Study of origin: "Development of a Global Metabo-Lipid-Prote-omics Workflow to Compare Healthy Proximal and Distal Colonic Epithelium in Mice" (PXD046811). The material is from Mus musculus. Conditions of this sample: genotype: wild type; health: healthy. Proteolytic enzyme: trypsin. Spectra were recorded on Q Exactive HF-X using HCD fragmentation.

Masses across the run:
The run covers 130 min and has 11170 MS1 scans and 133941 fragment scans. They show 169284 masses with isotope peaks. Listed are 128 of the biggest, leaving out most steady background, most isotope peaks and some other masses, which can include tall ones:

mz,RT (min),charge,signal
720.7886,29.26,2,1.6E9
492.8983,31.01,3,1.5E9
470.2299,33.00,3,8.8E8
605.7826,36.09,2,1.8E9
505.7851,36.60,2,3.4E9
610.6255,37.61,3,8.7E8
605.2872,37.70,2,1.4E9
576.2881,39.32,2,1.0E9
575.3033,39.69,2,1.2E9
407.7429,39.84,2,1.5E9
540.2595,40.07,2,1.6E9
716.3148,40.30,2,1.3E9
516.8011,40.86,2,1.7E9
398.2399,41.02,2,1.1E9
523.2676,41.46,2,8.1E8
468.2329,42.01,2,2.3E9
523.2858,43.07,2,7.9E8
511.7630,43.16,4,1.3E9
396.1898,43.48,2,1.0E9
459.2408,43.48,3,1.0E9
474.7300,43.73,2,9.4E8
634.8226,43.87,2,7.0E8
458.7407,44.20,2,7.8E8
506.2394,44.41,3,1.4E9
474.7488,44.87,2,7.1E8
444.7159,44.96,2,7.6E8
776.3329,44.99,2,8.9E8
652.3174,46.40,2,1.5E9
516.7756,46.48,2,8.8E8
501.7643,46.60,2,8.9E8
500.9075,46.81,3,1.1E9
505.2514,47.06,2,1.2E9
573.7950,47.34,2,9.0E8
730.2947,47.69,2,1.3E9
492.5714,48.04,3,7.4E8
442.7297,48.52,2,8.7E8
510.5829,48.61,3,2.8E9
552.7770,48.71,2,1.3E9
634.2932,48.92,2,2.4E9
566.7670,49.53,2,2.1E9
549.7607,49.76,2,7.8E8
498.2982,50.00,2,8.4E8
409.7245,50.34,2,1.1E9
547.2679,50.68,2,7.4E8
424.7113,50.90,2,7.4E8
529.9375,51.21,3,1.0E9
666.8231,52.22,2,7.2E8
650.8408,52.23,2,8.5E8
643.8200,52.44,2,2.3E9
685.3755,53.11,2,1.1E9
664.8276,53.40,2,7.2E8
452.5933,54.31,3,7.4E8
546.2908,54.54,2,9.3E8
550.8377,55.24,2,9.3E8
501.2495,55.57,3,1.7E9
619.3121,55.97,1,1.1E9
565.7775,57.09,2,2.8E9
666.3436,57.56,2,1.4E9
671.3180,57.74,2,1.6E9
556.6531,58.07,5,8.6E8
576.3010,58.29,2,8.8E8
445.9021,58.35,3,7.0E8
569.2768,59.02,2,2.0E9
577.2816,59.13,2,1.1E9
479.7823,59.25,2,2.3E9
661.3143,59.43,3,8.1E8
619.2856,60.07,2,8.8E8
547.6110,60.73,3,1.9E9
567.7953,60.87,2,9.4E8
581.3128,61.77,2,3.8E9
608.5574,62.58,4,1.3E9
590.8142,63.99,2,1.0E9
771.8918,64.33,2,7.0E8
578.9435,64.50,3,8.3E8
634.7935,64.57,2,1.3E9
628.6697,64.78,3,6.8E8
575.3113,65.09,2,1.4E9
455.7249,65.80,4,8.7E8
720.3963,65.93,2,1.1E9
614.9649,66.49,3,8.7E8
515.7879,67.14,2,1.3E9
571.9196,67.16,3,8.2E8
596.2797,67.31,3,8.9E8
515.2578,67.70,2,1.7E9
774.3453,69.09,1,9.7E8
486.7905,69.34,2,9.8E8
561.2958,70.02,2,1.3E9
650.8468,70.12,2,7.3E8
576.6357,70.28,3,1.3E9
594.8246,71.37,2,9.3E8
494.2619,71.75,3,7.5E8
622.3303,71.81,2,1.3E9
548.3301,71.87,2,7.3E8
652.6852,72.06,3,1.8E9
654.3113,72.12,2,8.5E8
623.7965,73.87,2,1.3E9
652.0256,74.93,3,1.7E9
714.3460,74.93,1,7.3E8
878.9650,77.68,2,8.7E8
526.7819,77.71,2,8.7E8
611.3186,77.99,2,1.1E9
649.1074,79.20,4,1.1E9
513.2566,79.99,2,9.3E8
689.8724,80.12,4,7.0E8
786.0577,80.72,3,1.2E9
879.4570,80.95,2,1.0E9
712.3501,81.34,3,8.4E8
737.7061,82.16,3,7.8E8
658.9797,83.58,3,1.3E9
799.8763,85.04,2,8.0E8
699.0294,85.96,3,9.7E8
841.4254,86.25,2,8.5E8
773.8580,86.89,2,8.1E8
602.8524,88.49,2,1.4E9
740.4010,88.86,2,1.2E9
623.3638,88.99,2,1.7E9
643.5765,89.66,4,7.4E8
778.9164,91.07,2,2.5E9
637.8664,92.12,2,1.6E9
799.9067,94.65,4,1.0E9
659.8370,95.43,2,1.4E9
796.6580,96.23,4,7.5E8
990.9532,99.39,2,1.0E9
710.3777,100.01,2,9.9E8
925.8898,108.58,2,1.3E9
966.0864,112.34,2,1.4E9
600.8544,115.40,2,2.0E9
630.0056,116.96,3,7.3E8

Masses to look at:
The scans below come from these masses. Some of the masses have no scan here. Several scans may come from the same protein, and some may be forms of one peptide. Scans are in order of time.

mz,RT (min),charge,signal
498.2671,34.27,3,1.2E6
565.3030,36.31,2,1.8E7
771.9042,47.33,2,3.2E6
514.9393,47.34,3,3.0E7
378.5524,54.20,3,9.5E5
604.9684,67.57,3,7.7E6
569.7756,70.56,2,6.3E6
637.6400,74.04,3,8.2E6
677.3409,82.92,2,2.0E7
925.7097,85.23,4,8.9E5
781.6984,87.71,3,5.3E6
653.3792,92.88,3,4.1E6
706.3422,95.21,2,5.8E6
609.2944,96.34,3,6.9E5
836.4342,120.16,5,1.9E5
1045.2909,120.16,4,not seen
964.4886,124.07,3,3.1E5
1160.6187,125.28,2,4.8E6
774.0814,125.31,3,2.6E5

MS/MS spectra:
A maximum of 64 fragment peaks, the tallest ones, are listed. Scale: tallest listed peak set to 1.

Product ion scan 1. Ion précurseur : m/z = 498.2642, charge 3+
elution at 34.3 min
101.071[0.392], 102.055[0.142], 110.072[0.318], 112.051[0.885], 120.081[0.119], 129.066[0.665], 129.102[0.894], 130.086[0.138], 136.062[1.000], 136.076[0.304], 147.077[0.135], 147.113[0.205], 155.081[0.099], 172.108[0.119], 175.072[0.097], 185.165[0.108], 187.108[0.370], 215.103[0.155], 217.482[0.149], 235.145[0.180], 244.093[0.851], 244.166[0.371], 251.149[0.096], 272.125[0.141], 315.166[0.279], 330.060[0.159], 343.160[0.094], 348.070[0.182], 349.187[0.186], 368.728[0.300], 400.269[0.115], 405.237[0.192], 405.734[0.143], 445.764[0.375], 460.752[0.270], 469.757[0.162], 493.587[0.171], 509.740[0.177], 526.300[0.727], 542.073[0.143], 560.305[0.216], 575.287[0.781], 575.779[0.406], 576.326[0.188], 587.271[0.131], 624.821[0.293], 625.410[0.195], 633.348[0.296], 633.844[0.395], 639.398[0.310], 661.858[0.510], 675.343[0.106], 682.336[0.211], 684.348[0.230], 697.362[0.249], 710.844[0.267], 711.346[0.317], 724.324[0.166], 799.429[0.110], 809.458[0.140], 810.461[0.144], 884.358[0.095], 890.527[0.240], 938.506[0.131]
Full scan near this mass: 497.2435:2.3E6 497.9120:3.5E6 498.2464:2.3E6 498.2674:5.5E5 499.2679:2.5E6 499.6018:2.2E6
Candidate peptides:
  SSGSQGVPGPPAPARK (confidence 0.90)
From: PDZ domain-containing protein GIPC2 (Gipc2, Q9Z2H7)
What each peak is:
  101.07 Imm-Q
  129.10 y1-H2O
  130.09 y1-NH3
  147.08 a2
  147.11 y1
  175.07 b2
  368.73 y7++
  445.76 y9++
  639.40 y6
  890.53 y9

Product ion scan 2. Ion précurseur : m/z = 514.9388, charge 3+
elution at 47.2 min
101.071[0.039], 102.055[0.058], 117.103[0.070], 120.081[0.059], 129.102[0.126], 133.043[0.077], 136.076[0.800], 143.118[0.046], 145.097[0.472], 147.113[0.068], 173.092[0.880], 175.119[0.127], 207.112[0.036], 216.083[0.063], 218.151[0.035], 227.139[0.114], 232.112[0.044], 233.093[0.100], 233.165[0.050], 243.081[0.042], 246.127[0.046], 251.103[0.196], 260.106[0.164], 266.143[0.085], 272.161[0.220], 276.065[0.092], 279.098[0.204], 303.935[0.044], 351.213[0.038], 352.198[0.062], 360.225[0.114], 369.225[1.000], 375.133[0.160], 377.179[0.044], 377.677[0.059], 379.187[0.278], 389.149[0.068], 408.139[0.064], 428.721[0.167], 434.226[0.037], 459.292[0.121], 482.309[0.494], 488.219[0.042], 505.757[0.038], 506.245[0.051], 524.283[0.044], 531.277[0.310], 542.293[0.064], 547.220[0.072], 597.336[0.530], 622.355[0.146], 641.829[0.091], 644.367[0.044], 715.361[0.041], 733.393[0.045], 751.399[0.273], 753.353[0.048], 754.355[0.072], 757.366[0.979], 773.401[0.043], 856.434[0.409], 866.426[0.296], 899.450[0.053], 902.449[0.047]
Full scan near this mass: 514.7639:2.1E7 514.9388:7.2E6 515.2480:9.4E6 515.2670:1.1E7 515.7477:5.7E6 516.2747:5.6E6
Candidate peptides:
  SKGPATVEELPSEAK (confidence 0.90)
From: PDZ domain-containing protein GIPC2 (Gipc2, Q9Z2H7)
What each peak is:
  102.06 Imm-E
  129.10 y1-H2O
  147.11 y1
  218.15 y2
  266.14 y5++
  352.20 b4-H2O
  434.23 y4
  524.28 b6-H2O
  531.28 y5
  542.29 b6
  644.37 y6
  773.40 y7
  899.45 b9
  902.45 y8
Probable second peptide in the scan: TAVC[Carbamidomethyl]DIPPR, 2+, precursor 514.76. Ions: b2 173.09, y1 175.12, b3 272.16, y3 369.23, y4 482.31, b5 547.22, y5 597.34, y6 757.37, y7 856.43

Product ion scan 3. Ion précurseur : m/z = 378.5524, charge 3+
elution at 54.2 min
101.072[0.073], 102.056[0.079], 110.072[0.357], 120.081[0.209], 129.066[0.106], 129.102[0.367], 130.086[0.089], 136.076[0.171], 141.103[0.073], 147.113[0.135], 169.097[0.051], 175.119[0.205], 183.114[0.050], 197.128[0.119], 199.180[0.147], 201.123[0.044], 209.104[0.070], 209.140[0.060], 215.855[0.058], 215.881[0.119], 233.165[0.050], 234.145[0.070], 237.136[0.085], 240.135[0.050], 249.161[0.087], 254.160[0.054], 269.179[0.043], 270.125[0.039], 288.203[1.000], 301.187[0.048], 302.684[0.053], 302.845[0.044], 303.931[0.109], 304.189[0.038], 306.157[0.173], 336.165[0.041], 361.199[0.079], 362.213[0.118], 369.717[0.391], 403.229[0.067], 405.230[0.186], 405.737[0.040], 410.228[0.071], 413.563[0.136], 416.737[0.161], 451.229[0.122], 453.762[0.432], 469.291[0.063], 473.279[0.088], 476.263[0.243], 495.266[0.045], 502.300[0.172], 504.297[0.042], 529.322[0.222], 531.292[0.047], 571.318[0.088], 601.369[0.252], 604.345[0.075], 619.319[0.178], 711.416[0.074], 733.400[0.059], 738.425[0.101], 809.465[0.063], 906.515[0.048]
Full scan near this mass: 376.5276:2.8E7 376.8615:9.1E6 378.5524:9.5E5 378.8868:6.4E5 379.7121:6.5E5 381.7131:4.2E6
Candidate peptides:
  AGVPAHVVDLR (confidence 0.99)
From: L-threonine aldolase (Tha1, Q6XPS7)
What each peak is:
  101.07 a2
  110.07 Imm-H
  129.07 b2
  141.10 int. PA-CO
  169.10 int. PA
  175.12 y1
  197.13 int. VP
  209.10 int. AH
  209.14 int. HV-CO
  237.14 int. HV
  288.20 y2
  301.19 y5++
  302.85 y8+++
  306.16 int. PAH
  369.72 y6++
  403.23 y3
  451.23 int. HVVD
  453.76 y8++
  502.30 y4
  504.30 int. PAHVV
  601.37 y5
  619.32 int. PAHVVD
  738.43 y6
  809.47 y7
  906.52 y8

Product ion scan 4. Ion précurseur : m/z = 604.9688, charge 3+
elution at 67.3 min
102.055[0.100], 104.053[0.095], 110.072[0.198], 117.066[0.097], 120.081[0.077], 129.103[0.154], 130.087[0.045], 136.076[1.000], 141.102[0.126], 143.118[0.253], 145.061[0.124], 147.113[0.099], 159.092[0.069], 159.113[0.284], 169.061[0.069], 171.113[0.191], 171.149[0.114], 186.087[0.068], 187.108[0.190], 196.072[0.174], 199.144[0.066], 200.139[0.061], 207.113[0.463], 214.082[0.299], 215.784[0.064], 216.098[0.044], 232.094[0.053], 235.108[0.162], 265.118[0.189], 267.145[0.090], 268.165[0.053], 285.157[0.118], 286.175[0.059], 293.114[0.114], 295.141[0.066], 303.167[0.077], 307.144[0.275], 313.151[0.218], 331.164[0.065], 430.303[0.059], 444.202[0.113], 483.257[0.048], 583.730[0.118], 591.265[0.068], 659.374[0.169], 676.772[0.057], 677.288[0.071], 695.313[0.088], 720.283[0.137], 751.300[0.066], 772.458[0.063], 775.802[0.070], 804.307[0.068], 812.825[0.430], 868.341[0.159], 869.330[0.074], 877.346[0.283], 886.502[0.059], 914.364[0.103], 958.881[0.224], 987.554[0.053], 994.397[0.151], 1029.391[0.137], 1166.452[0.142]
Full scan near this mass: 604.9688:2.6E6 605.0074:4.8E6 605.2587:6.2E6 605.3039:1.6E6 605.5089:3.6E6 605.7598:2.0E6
Candidate peptides:
  NIHDQSMTNINDGLLK (confidence 0.90)
From: Inter-alpha-trypsin inhibitor heavy chain H3 (Itih3, Q61704)
What each peak is:
  104.05 Imm-M
  110.07 Imm-H
  129.10 y1-H2O
  130.09 y1-NH3
  147.11 y1
  200.14 a2
  430.30 y4
  659.37 y6
  695.31 b6
  772.46 y7
  886.50 y8
  987.55 y9
Probable second peptide in the scan: GSSVVAYEGQSWHDYC[Carbamidomethyl]FHC[Carbamidomethyl]K, 4+, precursor 605.01. Ions: b2 145.06, b3 232.09, y2 307.14, b4 331.16, y3 444.20, y5 751.30, y6 914.36, y7 1029.39, y8 1166.45

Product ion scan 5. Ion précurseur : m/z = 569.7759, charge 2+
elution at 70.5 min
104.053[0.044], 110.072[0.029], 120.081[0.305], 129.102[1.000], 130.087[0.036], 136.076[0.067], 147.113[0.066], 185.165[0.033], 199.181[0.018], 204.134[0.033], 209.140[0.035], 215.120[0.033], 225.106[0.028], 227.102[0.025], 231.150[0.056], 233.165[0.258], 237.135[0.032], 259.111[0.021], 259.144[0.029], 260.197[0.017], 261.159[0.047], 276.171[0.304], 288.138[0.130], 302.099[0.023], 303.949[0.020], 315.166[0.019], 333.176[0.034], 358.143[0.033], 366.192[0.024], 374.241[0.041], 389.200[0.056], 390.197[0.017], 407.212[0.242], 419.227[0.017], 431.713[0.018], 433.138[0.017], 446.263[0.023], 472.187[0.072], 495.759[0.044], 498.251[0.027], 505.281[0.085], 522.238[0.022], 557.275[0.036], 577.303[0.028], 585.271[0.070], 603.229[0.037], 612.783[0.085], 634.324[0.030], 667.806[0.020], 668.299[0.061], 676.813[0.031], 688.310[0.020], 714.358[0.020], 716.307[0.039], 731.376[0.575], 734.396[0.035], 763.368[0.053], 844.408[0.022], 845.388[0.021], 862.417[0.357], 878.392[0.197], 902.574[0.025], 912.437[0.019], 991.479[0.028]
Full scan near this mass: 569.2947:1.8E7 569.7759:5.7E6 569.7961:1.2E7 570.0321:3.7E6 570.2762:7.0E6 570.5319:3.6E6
Candidate peptides:
  FIDGEMLEGK (confidence 0.99)
From: Histone-lysine N-methyltransferase SETD7 (Setd7, Q8VHL1)
What each peak is:
  104.05 Imm-M
  120.08 Imm-F
  129.10 y1-H2O
  130.09 y1-NH3
  147.11 y1
  204.13 y2
  233.17 a2
  261.16 b2
  302.10 int. DGE
  315.17 y3-H2O
  333.18 y3
  433.14 int. DGEM
  446.26 y4
  577.30 y5
  763.37 y7
  878.39 y8
  991.48 y9
Probable second peptide in the scan: FKMPEMNIK, 2+, precursor 569.29. Ions: y2 260.20, b2 276.17, y3 374.24, b3 407.21, y4 505.28, y5 634.32, y6 731.38, y7 862.42

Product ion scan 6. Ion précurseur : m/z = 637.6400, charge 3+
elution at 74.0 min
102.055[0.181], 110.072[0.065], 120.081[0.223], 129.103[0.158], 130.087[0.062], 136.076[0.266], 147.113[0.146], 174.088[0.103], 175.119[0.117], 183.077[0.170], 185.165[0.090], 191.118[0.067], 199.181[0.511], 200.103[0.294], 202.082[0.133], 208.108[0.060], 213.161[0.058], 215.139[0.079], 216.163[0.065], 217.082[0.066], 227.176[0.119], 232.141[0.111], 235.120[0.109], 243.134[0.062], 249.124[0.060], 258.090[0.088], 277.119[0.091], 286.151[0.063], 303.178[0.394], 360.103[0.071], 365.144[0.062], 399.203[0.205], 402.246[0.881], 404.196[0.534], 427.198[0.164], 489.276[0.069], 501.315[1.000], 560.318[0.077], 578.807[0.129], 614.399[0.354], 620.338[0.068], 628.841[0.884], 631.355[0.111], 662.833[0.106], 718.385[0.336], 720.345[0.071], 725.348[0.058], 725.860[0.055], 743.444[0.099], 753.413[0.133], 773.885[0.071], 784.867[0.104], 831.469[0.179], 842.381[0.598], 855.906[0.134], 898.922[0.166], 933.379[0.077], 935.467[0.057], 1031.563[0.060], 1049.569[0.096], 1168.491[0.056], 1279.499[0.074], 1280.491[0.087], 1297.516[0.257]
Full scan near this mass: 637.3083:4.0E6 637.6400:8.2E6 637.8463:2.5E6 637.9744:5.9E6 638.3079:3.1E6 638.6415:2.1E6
Candidate peptides:
  NSYPHFYDGSEIVVAGR (confidence 0.99)
From: Inter-alpha-trypsin inhibitor heavy chain H3 (Itih3, Q61704)
What each peak is:
  102.06 Imm-E
  110.07 Imm-H
  120.08 Imm-F
  136.08 Imm-Y
  174.09 a2
  175.12 y1
  185.17 int. IV-CO
  202.08 b2
  213.16 int. IV
  215.14 int. EI-CO
  217.08 int. SE
  232.14 y2
  235.12 int. PH
  243.13 int. EI
  286.15 y3-NH3
  303.18 y3
  365.14 b3
  402.25 y4
  501.32 y5
  614.40 y6
  743.44 y7
  773.89 y14++
  1279.50 b11-H2O
  1280.49 b11-NH3
  1297.52 b11

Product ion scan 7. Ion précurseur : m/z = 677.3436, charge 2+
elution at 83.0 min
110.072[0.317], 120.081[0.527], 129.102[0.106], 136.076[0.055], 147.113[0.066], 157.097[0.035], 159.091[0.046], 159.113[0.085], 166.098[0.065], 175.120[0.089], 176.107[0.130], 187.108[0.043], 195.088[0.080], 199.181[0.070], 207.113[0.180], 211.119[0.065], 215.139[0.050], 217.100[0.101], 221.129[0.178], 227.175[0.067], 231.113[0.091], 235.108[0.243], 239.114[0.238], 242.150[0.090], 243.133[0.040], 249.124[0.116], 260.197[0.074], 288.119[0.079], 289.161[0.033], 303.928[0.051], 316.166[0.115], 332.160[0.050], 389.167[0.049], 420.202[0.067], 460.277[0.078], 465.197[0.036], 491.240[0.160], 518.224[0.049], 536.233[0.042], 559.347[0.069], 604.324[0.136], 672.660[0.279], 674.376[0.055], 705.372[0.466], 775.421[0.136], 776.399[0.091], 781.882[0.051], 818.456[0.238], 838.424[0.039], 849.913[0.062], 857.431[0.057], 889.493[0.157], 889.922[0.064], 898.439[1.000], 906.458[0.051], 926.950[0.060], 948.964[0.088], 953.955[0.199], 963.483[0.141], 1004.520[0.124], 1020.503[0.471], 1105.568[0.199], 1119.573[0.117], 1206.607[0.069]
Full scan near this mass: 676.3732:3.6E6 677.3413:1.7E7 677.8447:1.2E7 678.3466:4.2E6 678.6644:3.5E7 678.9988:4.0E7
Candidate peptides:
  FTTDAITLAMNR (confidence 0.85)
What each peak is:
  120.08 Imm-F
  175.12 y1
  221.13 a2
  231.11 b2-H2O
  249.12 b2
  288.12 int. TDA
  289.16 y2
  332.16 b3-H2O
  389.17 int. TTDA
  420.20 y3
  465.20 b4
  491.24 y4
  518.22 b5-H2O
  536.23 b5
  604.32 y5
  705.37 y6
  818.46 y7
  889.49 y8
  1004.52 y9
  1105.57 y10
  1206.61 y11

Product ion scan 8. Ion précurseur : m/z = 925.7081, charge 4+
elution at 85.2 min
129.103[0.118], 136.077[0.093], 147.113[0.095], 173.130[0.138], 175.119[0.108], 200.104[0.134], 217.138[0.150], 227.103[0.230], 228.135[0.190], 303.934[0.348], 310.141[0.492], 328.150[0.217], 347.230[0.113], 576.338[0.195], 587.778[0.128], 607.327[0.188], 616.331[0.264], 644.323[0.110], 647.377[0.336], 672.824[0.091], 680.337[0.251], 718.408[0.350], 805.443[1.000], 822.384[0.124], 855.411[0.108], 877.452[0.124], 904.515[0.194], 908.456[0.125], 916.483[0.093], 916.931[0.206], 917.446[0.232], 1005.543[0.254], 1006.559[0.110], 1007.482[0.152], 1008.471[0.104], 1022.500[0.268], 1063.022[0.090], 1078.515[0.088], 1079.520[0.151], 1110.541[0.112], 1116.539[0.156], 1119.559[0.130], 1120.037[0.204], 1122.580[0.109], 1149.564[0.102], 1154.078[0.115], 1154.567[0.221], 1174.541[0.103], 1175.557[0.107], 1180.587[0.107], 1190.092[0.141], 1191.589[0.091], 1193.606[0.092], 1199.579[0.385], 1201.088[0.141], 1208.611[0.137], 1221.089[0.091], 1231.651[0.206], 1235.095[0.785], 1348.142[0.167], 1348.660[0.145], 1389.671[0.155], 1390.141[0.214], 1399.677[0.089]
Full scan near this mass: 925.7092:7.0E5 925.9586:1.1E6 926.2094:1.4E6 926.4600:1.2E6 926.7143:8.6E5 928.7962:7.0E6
Candidate peptides:
  MLMDRPTQSNIGIQTVDHSLC[Carbamidomethyl]APETVSAATQTVK (confidence 0.90)
From: TP53-binding protein 1 (Tp53bp1, P70399)
What each peak is:
  129.10 y1-H2O
  147.11 y1
  217.14 a2
  227.10 int. PE
  228.14 int. NI
  310.14 int. PET-H2O
  328.15 int. PET
  347.23 y3
  576.34 y5
  587.78 b10++
  607.33 y12-H2O++
  616.33 y12++
  644.32 b11++
  647.38 y6
  672.82 b12++
  718.41 y7
  805.44 y8
  904.52 y9
  1005.54 y10
  1063.02 b19++
  1110.54 b20-H2O++
  1119.56 b20++
  1174.54 b10
  1199.58 b21++
  1231.65 y12
  1235.10 b22++
  1348.14 b24++
  1389.67 b25-H2O++
  1390.14 b25-NH3++

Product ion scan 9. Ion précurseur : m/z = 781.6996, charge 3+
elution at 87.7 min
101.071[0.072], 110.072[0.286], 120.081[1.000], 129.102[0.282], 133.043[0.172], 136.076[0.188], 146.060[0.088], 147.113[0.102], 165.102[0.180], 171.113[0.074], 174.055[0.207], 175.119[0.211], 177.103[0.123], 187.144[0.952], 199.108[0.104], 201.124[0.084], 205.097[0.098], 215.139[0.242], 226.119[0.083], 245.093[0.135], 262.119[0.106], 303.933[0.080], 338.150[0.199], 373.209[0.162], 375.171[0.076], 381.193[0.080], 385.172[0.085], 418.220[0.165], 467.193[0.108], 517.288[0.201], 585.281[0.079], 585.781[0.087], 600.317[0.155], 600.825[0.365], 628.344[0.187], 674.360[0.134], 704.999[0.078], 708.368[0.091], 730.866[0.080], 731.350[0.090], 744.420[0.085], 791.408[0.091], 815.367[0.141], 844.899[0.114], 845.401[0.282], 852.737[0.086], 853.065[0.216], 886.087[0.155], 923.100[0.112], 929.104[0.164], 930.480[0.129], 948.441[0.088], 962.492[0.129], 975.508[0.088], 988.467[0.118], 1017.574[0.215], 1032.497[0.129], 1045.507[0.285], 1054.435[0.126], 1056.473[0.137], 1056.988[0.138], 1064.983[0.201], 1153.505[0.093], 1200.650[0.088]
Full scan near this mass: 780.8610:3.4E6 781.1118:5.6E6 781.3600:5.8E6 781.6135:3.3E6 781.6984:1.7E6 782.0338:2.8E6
Candidate peptides:
  TIC[Carbamidomethyl]VGDHIEC[Carbamidomethyl]IN[Deamidated]GENIVGWR (confidence 0.90)
From: PDZ domain-containing protein GIPC2 (Gipc2, Q9Z2H7)
What each peak is:
  110.07 Imm-H
  133.04 Imm-C(cam)
  175.12 y1
  187.14 a2
  215.14 b2
  375.17 b3
  418.22 y3
  517.29 y4
  744.42 y6
  930.48 y8
  1045.51 y9
  1056.47 y18-NH3++
  1064.98 y18++

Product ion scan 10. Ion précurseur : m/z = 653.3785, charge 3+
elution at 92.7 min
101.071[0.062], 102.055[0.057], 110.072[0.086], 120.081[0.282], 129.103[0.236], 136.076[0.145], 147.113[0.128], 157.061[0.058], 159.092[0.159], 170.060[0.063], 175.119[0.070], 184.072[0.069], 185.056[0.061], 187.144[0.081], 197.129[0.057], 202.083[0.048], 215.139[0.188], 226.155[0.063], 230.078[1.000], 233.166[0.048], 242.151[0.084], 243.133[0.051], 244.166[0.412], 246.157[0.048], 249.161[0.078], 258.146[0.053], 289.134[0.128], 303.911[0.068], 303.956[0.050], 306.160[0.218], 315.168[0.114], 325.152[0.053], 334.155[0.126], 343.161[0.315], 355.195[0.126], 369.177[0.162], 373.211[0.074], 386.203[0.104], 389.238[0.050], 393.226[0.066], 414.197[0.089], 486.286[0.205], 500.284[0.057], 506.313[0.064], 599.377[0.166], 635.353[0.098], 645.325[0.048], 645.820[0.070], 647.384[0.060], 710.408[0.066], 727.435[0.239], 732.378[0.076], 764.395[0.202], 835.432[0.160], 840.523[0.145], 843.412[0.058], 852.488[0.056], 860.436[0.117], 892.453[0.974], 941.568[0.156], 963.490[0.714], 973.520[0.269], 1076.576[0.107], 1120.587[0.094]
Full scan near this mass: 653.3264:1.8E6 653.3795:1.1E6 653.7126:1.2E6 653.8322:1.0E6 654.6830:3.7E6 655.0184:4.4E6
Candidate peptides:
  ELKKEELFTLQLIEPK (confidence 0.99)
From: PDZ domain-containing protein GIPC2 (Gipc2, Q9Z2H7)
What each peak is:
  101.07 Imm-Q
  102.06 a1
  120.08 Imm-F
  129.10 y1-H2O
  147.11 y1
  215.14 a2
  226.16 y2-H2O
  243.13 b2
  244.17 y2
  355.20 y3-H2O
  373.21 y3
  500.28 b8-H2O++
  599.38 y5
  710.41 y6-NH3
  727.44 y6
  840.52 y7
  852.49 b7-H2O
  941.57 y8
Probable second peptide in the scan: WFLQEDVLEK, 2+, precursor 653.84. Ions: b2 334.16, y3 389.24, y6 732.38, y7 860.44, y8 973.52, y9 1120.59

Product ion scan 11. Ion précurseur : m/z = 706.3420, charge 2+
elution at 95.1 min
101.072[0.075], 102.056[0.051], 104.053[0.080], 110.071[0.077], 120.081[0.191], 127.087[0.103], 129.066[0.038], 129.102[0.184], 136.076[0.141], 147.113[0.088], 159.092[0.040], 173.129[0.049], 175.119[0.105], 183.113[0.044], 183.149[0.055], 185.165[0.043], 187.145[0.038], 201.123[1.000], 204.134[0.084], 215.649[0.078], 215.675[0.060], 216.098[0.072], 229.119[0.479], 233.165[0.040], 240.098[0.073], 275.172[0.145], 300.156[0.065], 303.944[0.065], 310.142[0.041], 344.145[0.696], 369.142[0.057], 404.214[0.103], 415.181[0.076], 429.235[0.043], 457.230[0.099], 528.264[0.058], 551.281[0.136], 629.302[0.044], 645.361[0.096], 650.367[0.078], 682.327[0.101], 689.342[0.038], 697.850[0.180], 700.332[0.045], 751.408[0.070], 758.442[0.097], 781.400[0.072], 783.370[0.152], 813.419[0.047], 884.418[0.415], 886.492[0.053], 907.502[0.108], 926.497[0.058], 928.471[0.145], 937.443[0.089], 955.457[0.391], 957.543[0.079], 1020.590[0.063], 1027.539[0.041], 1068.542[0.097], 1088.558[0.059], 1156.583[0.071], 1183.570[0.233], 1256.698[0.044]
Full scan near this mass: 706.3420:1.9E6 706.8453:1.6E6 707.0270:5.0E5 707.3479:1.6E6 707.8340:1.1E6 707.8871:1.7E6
Candidate peptides:
  DIDLATTMFEAGK (confidence 0.99)
From: PDZ domain-containing protein GIPC2 (Gipc2, Q9Z2H7)
What each peak is:
  101.07 int. AG-CO
  102.06 Imm-E
  104.05 Imm-M
  120.08 Imm-F
  129.07 int. AG
  129.10 y1-H2O
  147.11 y1
  201.12 a2
  204.13 y2
  229.12 b2
  275.17 y3
  300.16 int. DLA
  344.15 b3
  404.21 y4
  429.24 a4
  457.23 b4
  528.26 b5
  551.28 y5
  682.33 y6
  783.37 y7
  884.42 y8
  937.44 y9-H2O
  955.46 y9
  1068.54 y10
  1183.57 y11

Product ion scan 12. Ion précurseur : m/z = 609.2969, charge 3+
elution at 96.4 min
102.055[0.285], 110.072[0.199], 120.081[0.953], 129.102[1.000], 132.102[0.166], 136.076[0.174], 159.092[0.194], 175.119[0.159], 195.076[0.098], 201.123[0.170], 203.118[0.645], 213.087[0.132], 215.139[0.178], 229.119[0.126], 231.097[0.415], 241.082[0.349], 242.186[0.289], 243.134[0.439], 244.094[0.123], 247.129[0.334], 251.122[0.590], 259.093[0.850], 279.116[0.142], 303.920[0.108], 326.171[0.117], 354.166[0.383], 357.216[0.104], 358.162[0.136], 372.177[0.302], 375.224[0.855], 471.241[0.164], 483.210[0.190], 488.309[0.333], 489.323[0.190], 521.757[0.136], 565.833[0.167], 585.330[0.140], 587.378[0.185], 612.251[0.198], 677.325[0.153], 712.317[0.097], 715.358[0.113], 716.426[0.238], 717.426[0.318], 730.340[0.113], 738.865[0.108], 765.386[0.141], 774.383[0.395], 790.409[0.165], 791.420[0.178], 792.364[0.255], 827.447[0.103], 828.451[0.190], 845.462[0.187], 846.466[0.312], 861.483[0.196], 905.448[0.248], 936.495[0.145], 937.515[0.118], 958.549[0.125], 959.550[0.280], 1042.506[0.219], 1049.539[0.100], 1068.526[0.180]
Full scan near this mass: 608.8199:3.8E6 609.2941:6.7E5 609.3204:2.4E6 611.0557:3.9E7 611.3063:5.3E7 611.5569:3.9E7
Candidate peptides:
  FMASSFLHLTSDQWR (confidence 0.90)
From: Ig lambda-2 chain C region (Iglc2, P01844)
What each peak is:
  110.07 Imm-H
  120.08 Imm-F
  159.09 Imm-W
  175.12 y1
  251.12 a2
  279.12 b2
  521.76 y8++
  738.87 y12++
  765.39 y13-H2O++
  774.38 y13++
  792.36 y6
  905.45 y7
  1042.51 y8
Probable second peptide in the scan: EELEEVIKDI, 2+, precursor 608.82. Ions: y1 132.10, y2 247.13, b2 259.09, b3 372.18, y3 375.22, y4 488.31, y5 587.38, y7 845.46, y8 958.55

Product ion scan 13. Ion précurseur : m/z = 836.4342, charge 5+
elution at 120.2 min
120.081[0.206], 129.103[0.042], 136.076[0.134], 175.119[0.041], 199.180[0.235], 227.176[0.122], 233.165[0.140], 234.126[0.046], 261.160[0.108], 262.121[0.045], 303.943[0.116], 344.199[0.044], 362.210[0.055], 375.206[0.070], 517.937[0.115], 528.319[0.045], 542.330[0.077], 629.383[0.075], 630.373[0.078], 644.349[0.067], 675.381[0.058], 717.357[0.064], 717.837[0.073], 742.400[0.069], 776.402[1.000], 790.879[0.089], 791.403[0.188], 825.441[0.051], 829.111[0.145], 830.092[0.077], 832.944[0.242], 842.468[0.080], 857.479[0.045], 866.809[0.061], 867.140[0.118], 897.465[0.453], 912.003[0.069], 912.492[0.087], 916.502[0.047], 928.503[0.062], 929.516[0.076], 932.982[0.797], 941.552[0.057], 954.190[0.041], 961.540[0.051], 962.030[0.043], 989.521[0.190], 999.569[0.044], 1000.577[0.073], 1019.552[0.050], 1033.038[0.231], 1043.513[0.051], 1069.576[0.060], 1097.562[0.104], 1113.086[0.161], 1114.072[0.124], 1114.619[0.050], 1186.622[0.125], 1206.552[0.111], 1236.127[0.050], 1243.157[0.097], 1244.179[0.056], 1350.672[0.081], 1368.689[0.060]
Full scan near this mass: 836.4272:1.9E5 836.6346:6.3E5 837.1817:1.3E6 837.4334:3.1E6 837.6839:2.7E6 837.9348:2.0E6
Candidate peptides:
  ILDDVKEDDYLNFILFSTDVTTWKDHLVQATPANLK (confidence 0.90)
From: Inter-alpha-trypsin inhibitor heavy chain H3 (Itih3, Q61704)
What each peak is:
  120.08 Imm-F
  129.10 y1-H2O
  136.08 Imm-Y
  199.18 a2
  227.18 b2
  375.21 int. LNF
  542.33 y5
  717.36 b12++
  742.40 y20+++
  790.88 b13++
  791.40 y21+++
  825.44 y8-NH3
  829.11 y22+++
  842.47 y8
  866.81 y23+++
  867.14 y23+++ 13C
  912.00 y16++
  941.55 y9
  961.54 y17++
  1069.58 y19++
  1113.09 y20++
  1186.62 y21++
  1206.55 b10
  1243.16 y22++

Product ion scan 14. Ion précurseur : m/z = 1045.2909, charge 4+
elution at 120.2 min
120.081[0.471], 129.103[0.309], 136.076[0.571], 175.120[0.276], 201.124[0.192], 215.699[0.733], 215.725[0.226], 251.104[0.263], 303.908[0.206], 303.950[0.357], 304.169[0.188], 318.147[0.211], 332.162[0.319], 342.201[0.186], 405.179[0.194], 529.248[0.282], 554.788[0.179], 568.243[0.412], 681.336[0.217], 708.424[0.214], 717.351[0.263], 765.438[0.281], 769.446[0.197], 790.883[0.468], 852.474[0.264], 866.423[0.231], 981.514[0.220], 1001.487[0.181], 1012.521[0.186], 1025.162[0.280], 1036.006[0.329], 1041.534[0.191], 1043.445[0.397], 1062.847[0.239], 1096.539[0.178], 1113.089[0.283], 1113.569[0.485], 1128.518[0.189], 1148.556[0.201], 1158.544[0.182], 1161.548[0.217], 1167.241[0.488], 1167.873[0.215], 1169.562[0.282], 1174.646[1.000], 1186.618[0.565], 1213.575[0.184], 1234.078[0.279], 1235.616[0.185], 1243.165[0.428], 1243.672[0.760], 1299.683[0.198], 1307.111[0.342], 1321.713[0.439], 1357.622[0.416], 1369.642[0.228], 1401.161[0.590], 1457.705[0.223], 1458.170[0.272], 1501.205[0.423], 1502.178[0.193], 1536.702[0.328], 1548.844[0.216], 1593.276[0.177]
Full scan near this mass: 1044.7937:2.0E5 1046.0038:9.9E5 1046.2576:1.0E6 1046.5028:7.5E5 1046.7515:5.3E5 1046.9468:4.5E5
Same neutral mass as scan 13, at another charge and at about the same time. The peaks in common include that scan's b12++, b13++, y20++, y21++ and y22++.
Candidate peptides:
  ILDDVKEDDYLNFILFSTDVTTWKDHLVQATPANLK (confidence 0.60)
From: Inter-alpha-trypsin inhibitor heavy chain H3 (Itih3, Q61704), if the peptide is right
What each peak is:
  120.08 Imm-F
  129.10 y1-H2O
  136.08 Imm-Y
  342.20 b3
  717.35 b12++
  790.88 b13++
  852.47 y15-H2O++
  1012.52 b17-NH3++
  1113.09 y20++
  1169.56 b20-H2O++
  1174.65 y11-NH3
  1186.62 y21++
  1243.17 y22++
  1243.67 y22++ 13C
  1299.68 y23++

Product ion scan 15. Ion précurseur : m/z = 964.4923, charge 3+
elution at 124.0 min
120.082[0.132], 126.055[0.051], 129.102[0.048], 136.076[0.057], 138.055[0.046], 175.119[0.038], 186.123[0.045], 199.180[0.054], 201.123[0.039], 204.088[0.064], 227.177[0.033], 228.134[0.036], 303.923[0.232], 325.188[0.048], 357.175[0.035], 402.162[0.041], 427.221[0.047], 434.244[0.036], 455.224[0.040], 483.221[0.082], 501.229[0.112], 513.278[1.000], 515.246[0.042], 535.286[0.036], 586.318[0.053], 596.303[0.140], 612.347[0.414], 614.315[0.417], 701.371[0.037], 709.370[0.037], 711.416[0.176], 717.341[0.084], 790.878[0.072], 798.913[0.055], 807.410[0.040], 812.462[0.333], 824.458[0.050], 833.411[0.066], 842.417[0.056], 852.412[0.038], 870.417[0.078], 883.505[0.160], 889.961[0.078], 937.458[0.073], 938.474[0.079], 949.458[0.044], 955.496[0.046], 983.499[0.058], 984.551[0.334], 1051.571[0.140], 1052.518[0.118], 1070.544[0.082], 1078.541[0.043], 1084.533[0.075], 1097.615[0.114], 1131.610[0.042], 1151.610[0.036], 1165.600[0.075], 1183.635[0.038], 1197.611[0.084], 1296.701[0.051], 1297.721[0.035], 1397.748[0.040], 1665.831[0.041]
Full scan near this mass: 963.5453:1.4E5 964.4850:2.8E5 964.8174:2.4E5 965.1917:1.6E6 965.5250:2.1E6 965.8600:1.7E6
Candidate peptides:
  ILDDVKEDDYLNFILFSTDVTTWK via the M+1 peak (confidence 0.85)
From: Inter-alpha-trypsin inhibitor heavy chain H3 (Itih3, Q61704)
What each peak is:
  120.08 Imm-F
  129.10 y1-H2O
  136.08 Imm-Y
  199.18 a2
  227.18 b2
  434.24 y3
  535.29 y4
  717.34 b12++
  790.88 b13++
  833.41 y7-NH3
  937.46 y8
  1084.53 y9
  1197.61 y10

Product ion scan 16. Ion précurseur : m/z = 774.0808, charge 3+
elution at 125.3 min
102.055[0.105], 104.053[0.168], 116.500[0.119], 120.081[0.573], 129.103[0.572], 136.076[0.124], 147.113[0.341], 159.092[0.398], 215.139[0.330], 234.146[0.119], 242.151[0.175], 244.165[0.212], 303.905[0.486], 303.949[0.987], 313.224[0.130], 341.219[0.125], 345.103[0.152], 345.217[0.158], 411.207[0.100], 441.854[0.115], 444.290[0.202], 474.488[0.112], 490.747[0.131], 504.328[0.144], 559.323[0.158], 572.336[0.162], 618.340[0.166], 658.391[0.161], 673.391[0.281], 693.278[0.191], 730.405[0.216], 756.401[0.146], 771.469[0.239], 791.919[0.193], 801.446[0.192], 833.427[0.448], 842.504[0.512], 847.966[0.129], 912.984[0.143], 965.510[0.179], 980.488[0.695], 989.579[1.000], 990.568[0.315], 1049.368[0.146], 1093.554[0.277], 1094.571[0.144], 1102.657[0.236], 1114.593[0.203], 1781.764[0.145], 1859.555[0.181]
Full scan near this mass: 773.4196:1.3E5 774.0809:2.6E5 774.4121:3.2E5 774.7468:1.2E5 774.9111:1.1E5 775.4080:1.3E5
Candidate peptides:
  IAGVFEIAPSEILFC[Carbamidomethyl]TLNTPK (confidence 0.99)
From: PDZ domain-containing protein GIPC2 (Gipc2, Q9Z2H7)
What each peak is:
  102.06 Imm-E
  120.08 Imm-F
  129.10 y1-H2O
  147.11 y1
  242.15 b3
  244.17 y2
  313.22 a4
  341.22 b4
  345.22 y3
  490.75 y8++
  572.34 y5
  673.39 y6
  730.41 b7
  801.45 b8
  833.43 y7
  980.49 y8
  1093.55 y9
  1114.59 b11

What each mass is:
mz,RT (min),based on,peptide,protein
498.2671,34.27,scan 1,SSGSQGVPGPPAPARK,Gipc2
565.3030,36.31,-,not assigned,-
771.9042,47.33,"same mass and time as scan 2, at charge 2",SKGPATVEELPSEAK,Gipc2
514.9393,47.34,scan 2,SKGPATVEELPSEAK,Gipc2
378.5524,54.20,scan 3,AGVPAHVVDLR,Tha1
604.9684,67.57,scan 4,NIHDQSMTNINDGLLK,Itih3
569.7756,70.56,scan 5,FIDGEMLEGK,Setd7
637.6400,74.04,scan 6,NSYPHFYDGSEIVVAGR,Itih3
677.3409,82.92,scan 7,FTTDAITLAMNR,-
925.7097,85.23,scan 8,MLMDRPTQSNIGIQTVDHSLC[Carbamidomethyl]APETVSAATQTVK,Tp53bp1
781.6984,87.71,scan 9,TIC[Carbamidomethyl]VGDHIEC[Carbamidomethyl]IN[Deamidated]GENIVGWR,Gipc2
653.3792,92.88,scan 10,ELKKEELFTLQLIEPK,Gipc2
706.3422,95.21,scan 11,DIDLATTMFEAGK,Gipc2
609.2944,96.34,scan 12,FMASSFLHLTSDQWR,Iglc2
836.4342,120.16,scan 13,ILDDVKEDDYLNFILFSTDVTTWKDHLVQATPANLK,Itih3
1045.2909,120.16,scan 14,ILDDVKEDDYLNFILFSTDVTTWKDHLVQATPANLK (uncertain),"Itih3, if the peptide is right"
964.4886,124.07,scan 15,ILDDVKEDDYLNFILFSTDVTTWK via the M+1 peak,Itih3
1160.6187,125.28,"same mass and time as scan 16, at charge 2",IAGVFEIAPSEILFC[Carbamidomethyl]TLNTPK,Gipc2
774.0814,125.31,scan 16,IAGVFEIAPSEILFC[Carbamidomethyl]TLNTPK,Gipc2

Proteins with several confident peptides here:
- Scans 1, 2, 9, 10, 11 and 16: 6 peptides of PDZ domain-containing protein GIPC2 (Gipc2, Q9Z2H7). These scans cover residues 26-41, 70-90, 155-174, 184-199, 229-243 and 262-274 of its 314 residues.
- Scans 4, 6, 13 and 15: 4 peptides of Inter-alpha-trypsin inhibitor heavy chain H3 (Itih3, Q61704). These scans cover residues 310-345, 353-368 and 490-506 of its 889 residues. Scan 14 may belong here too.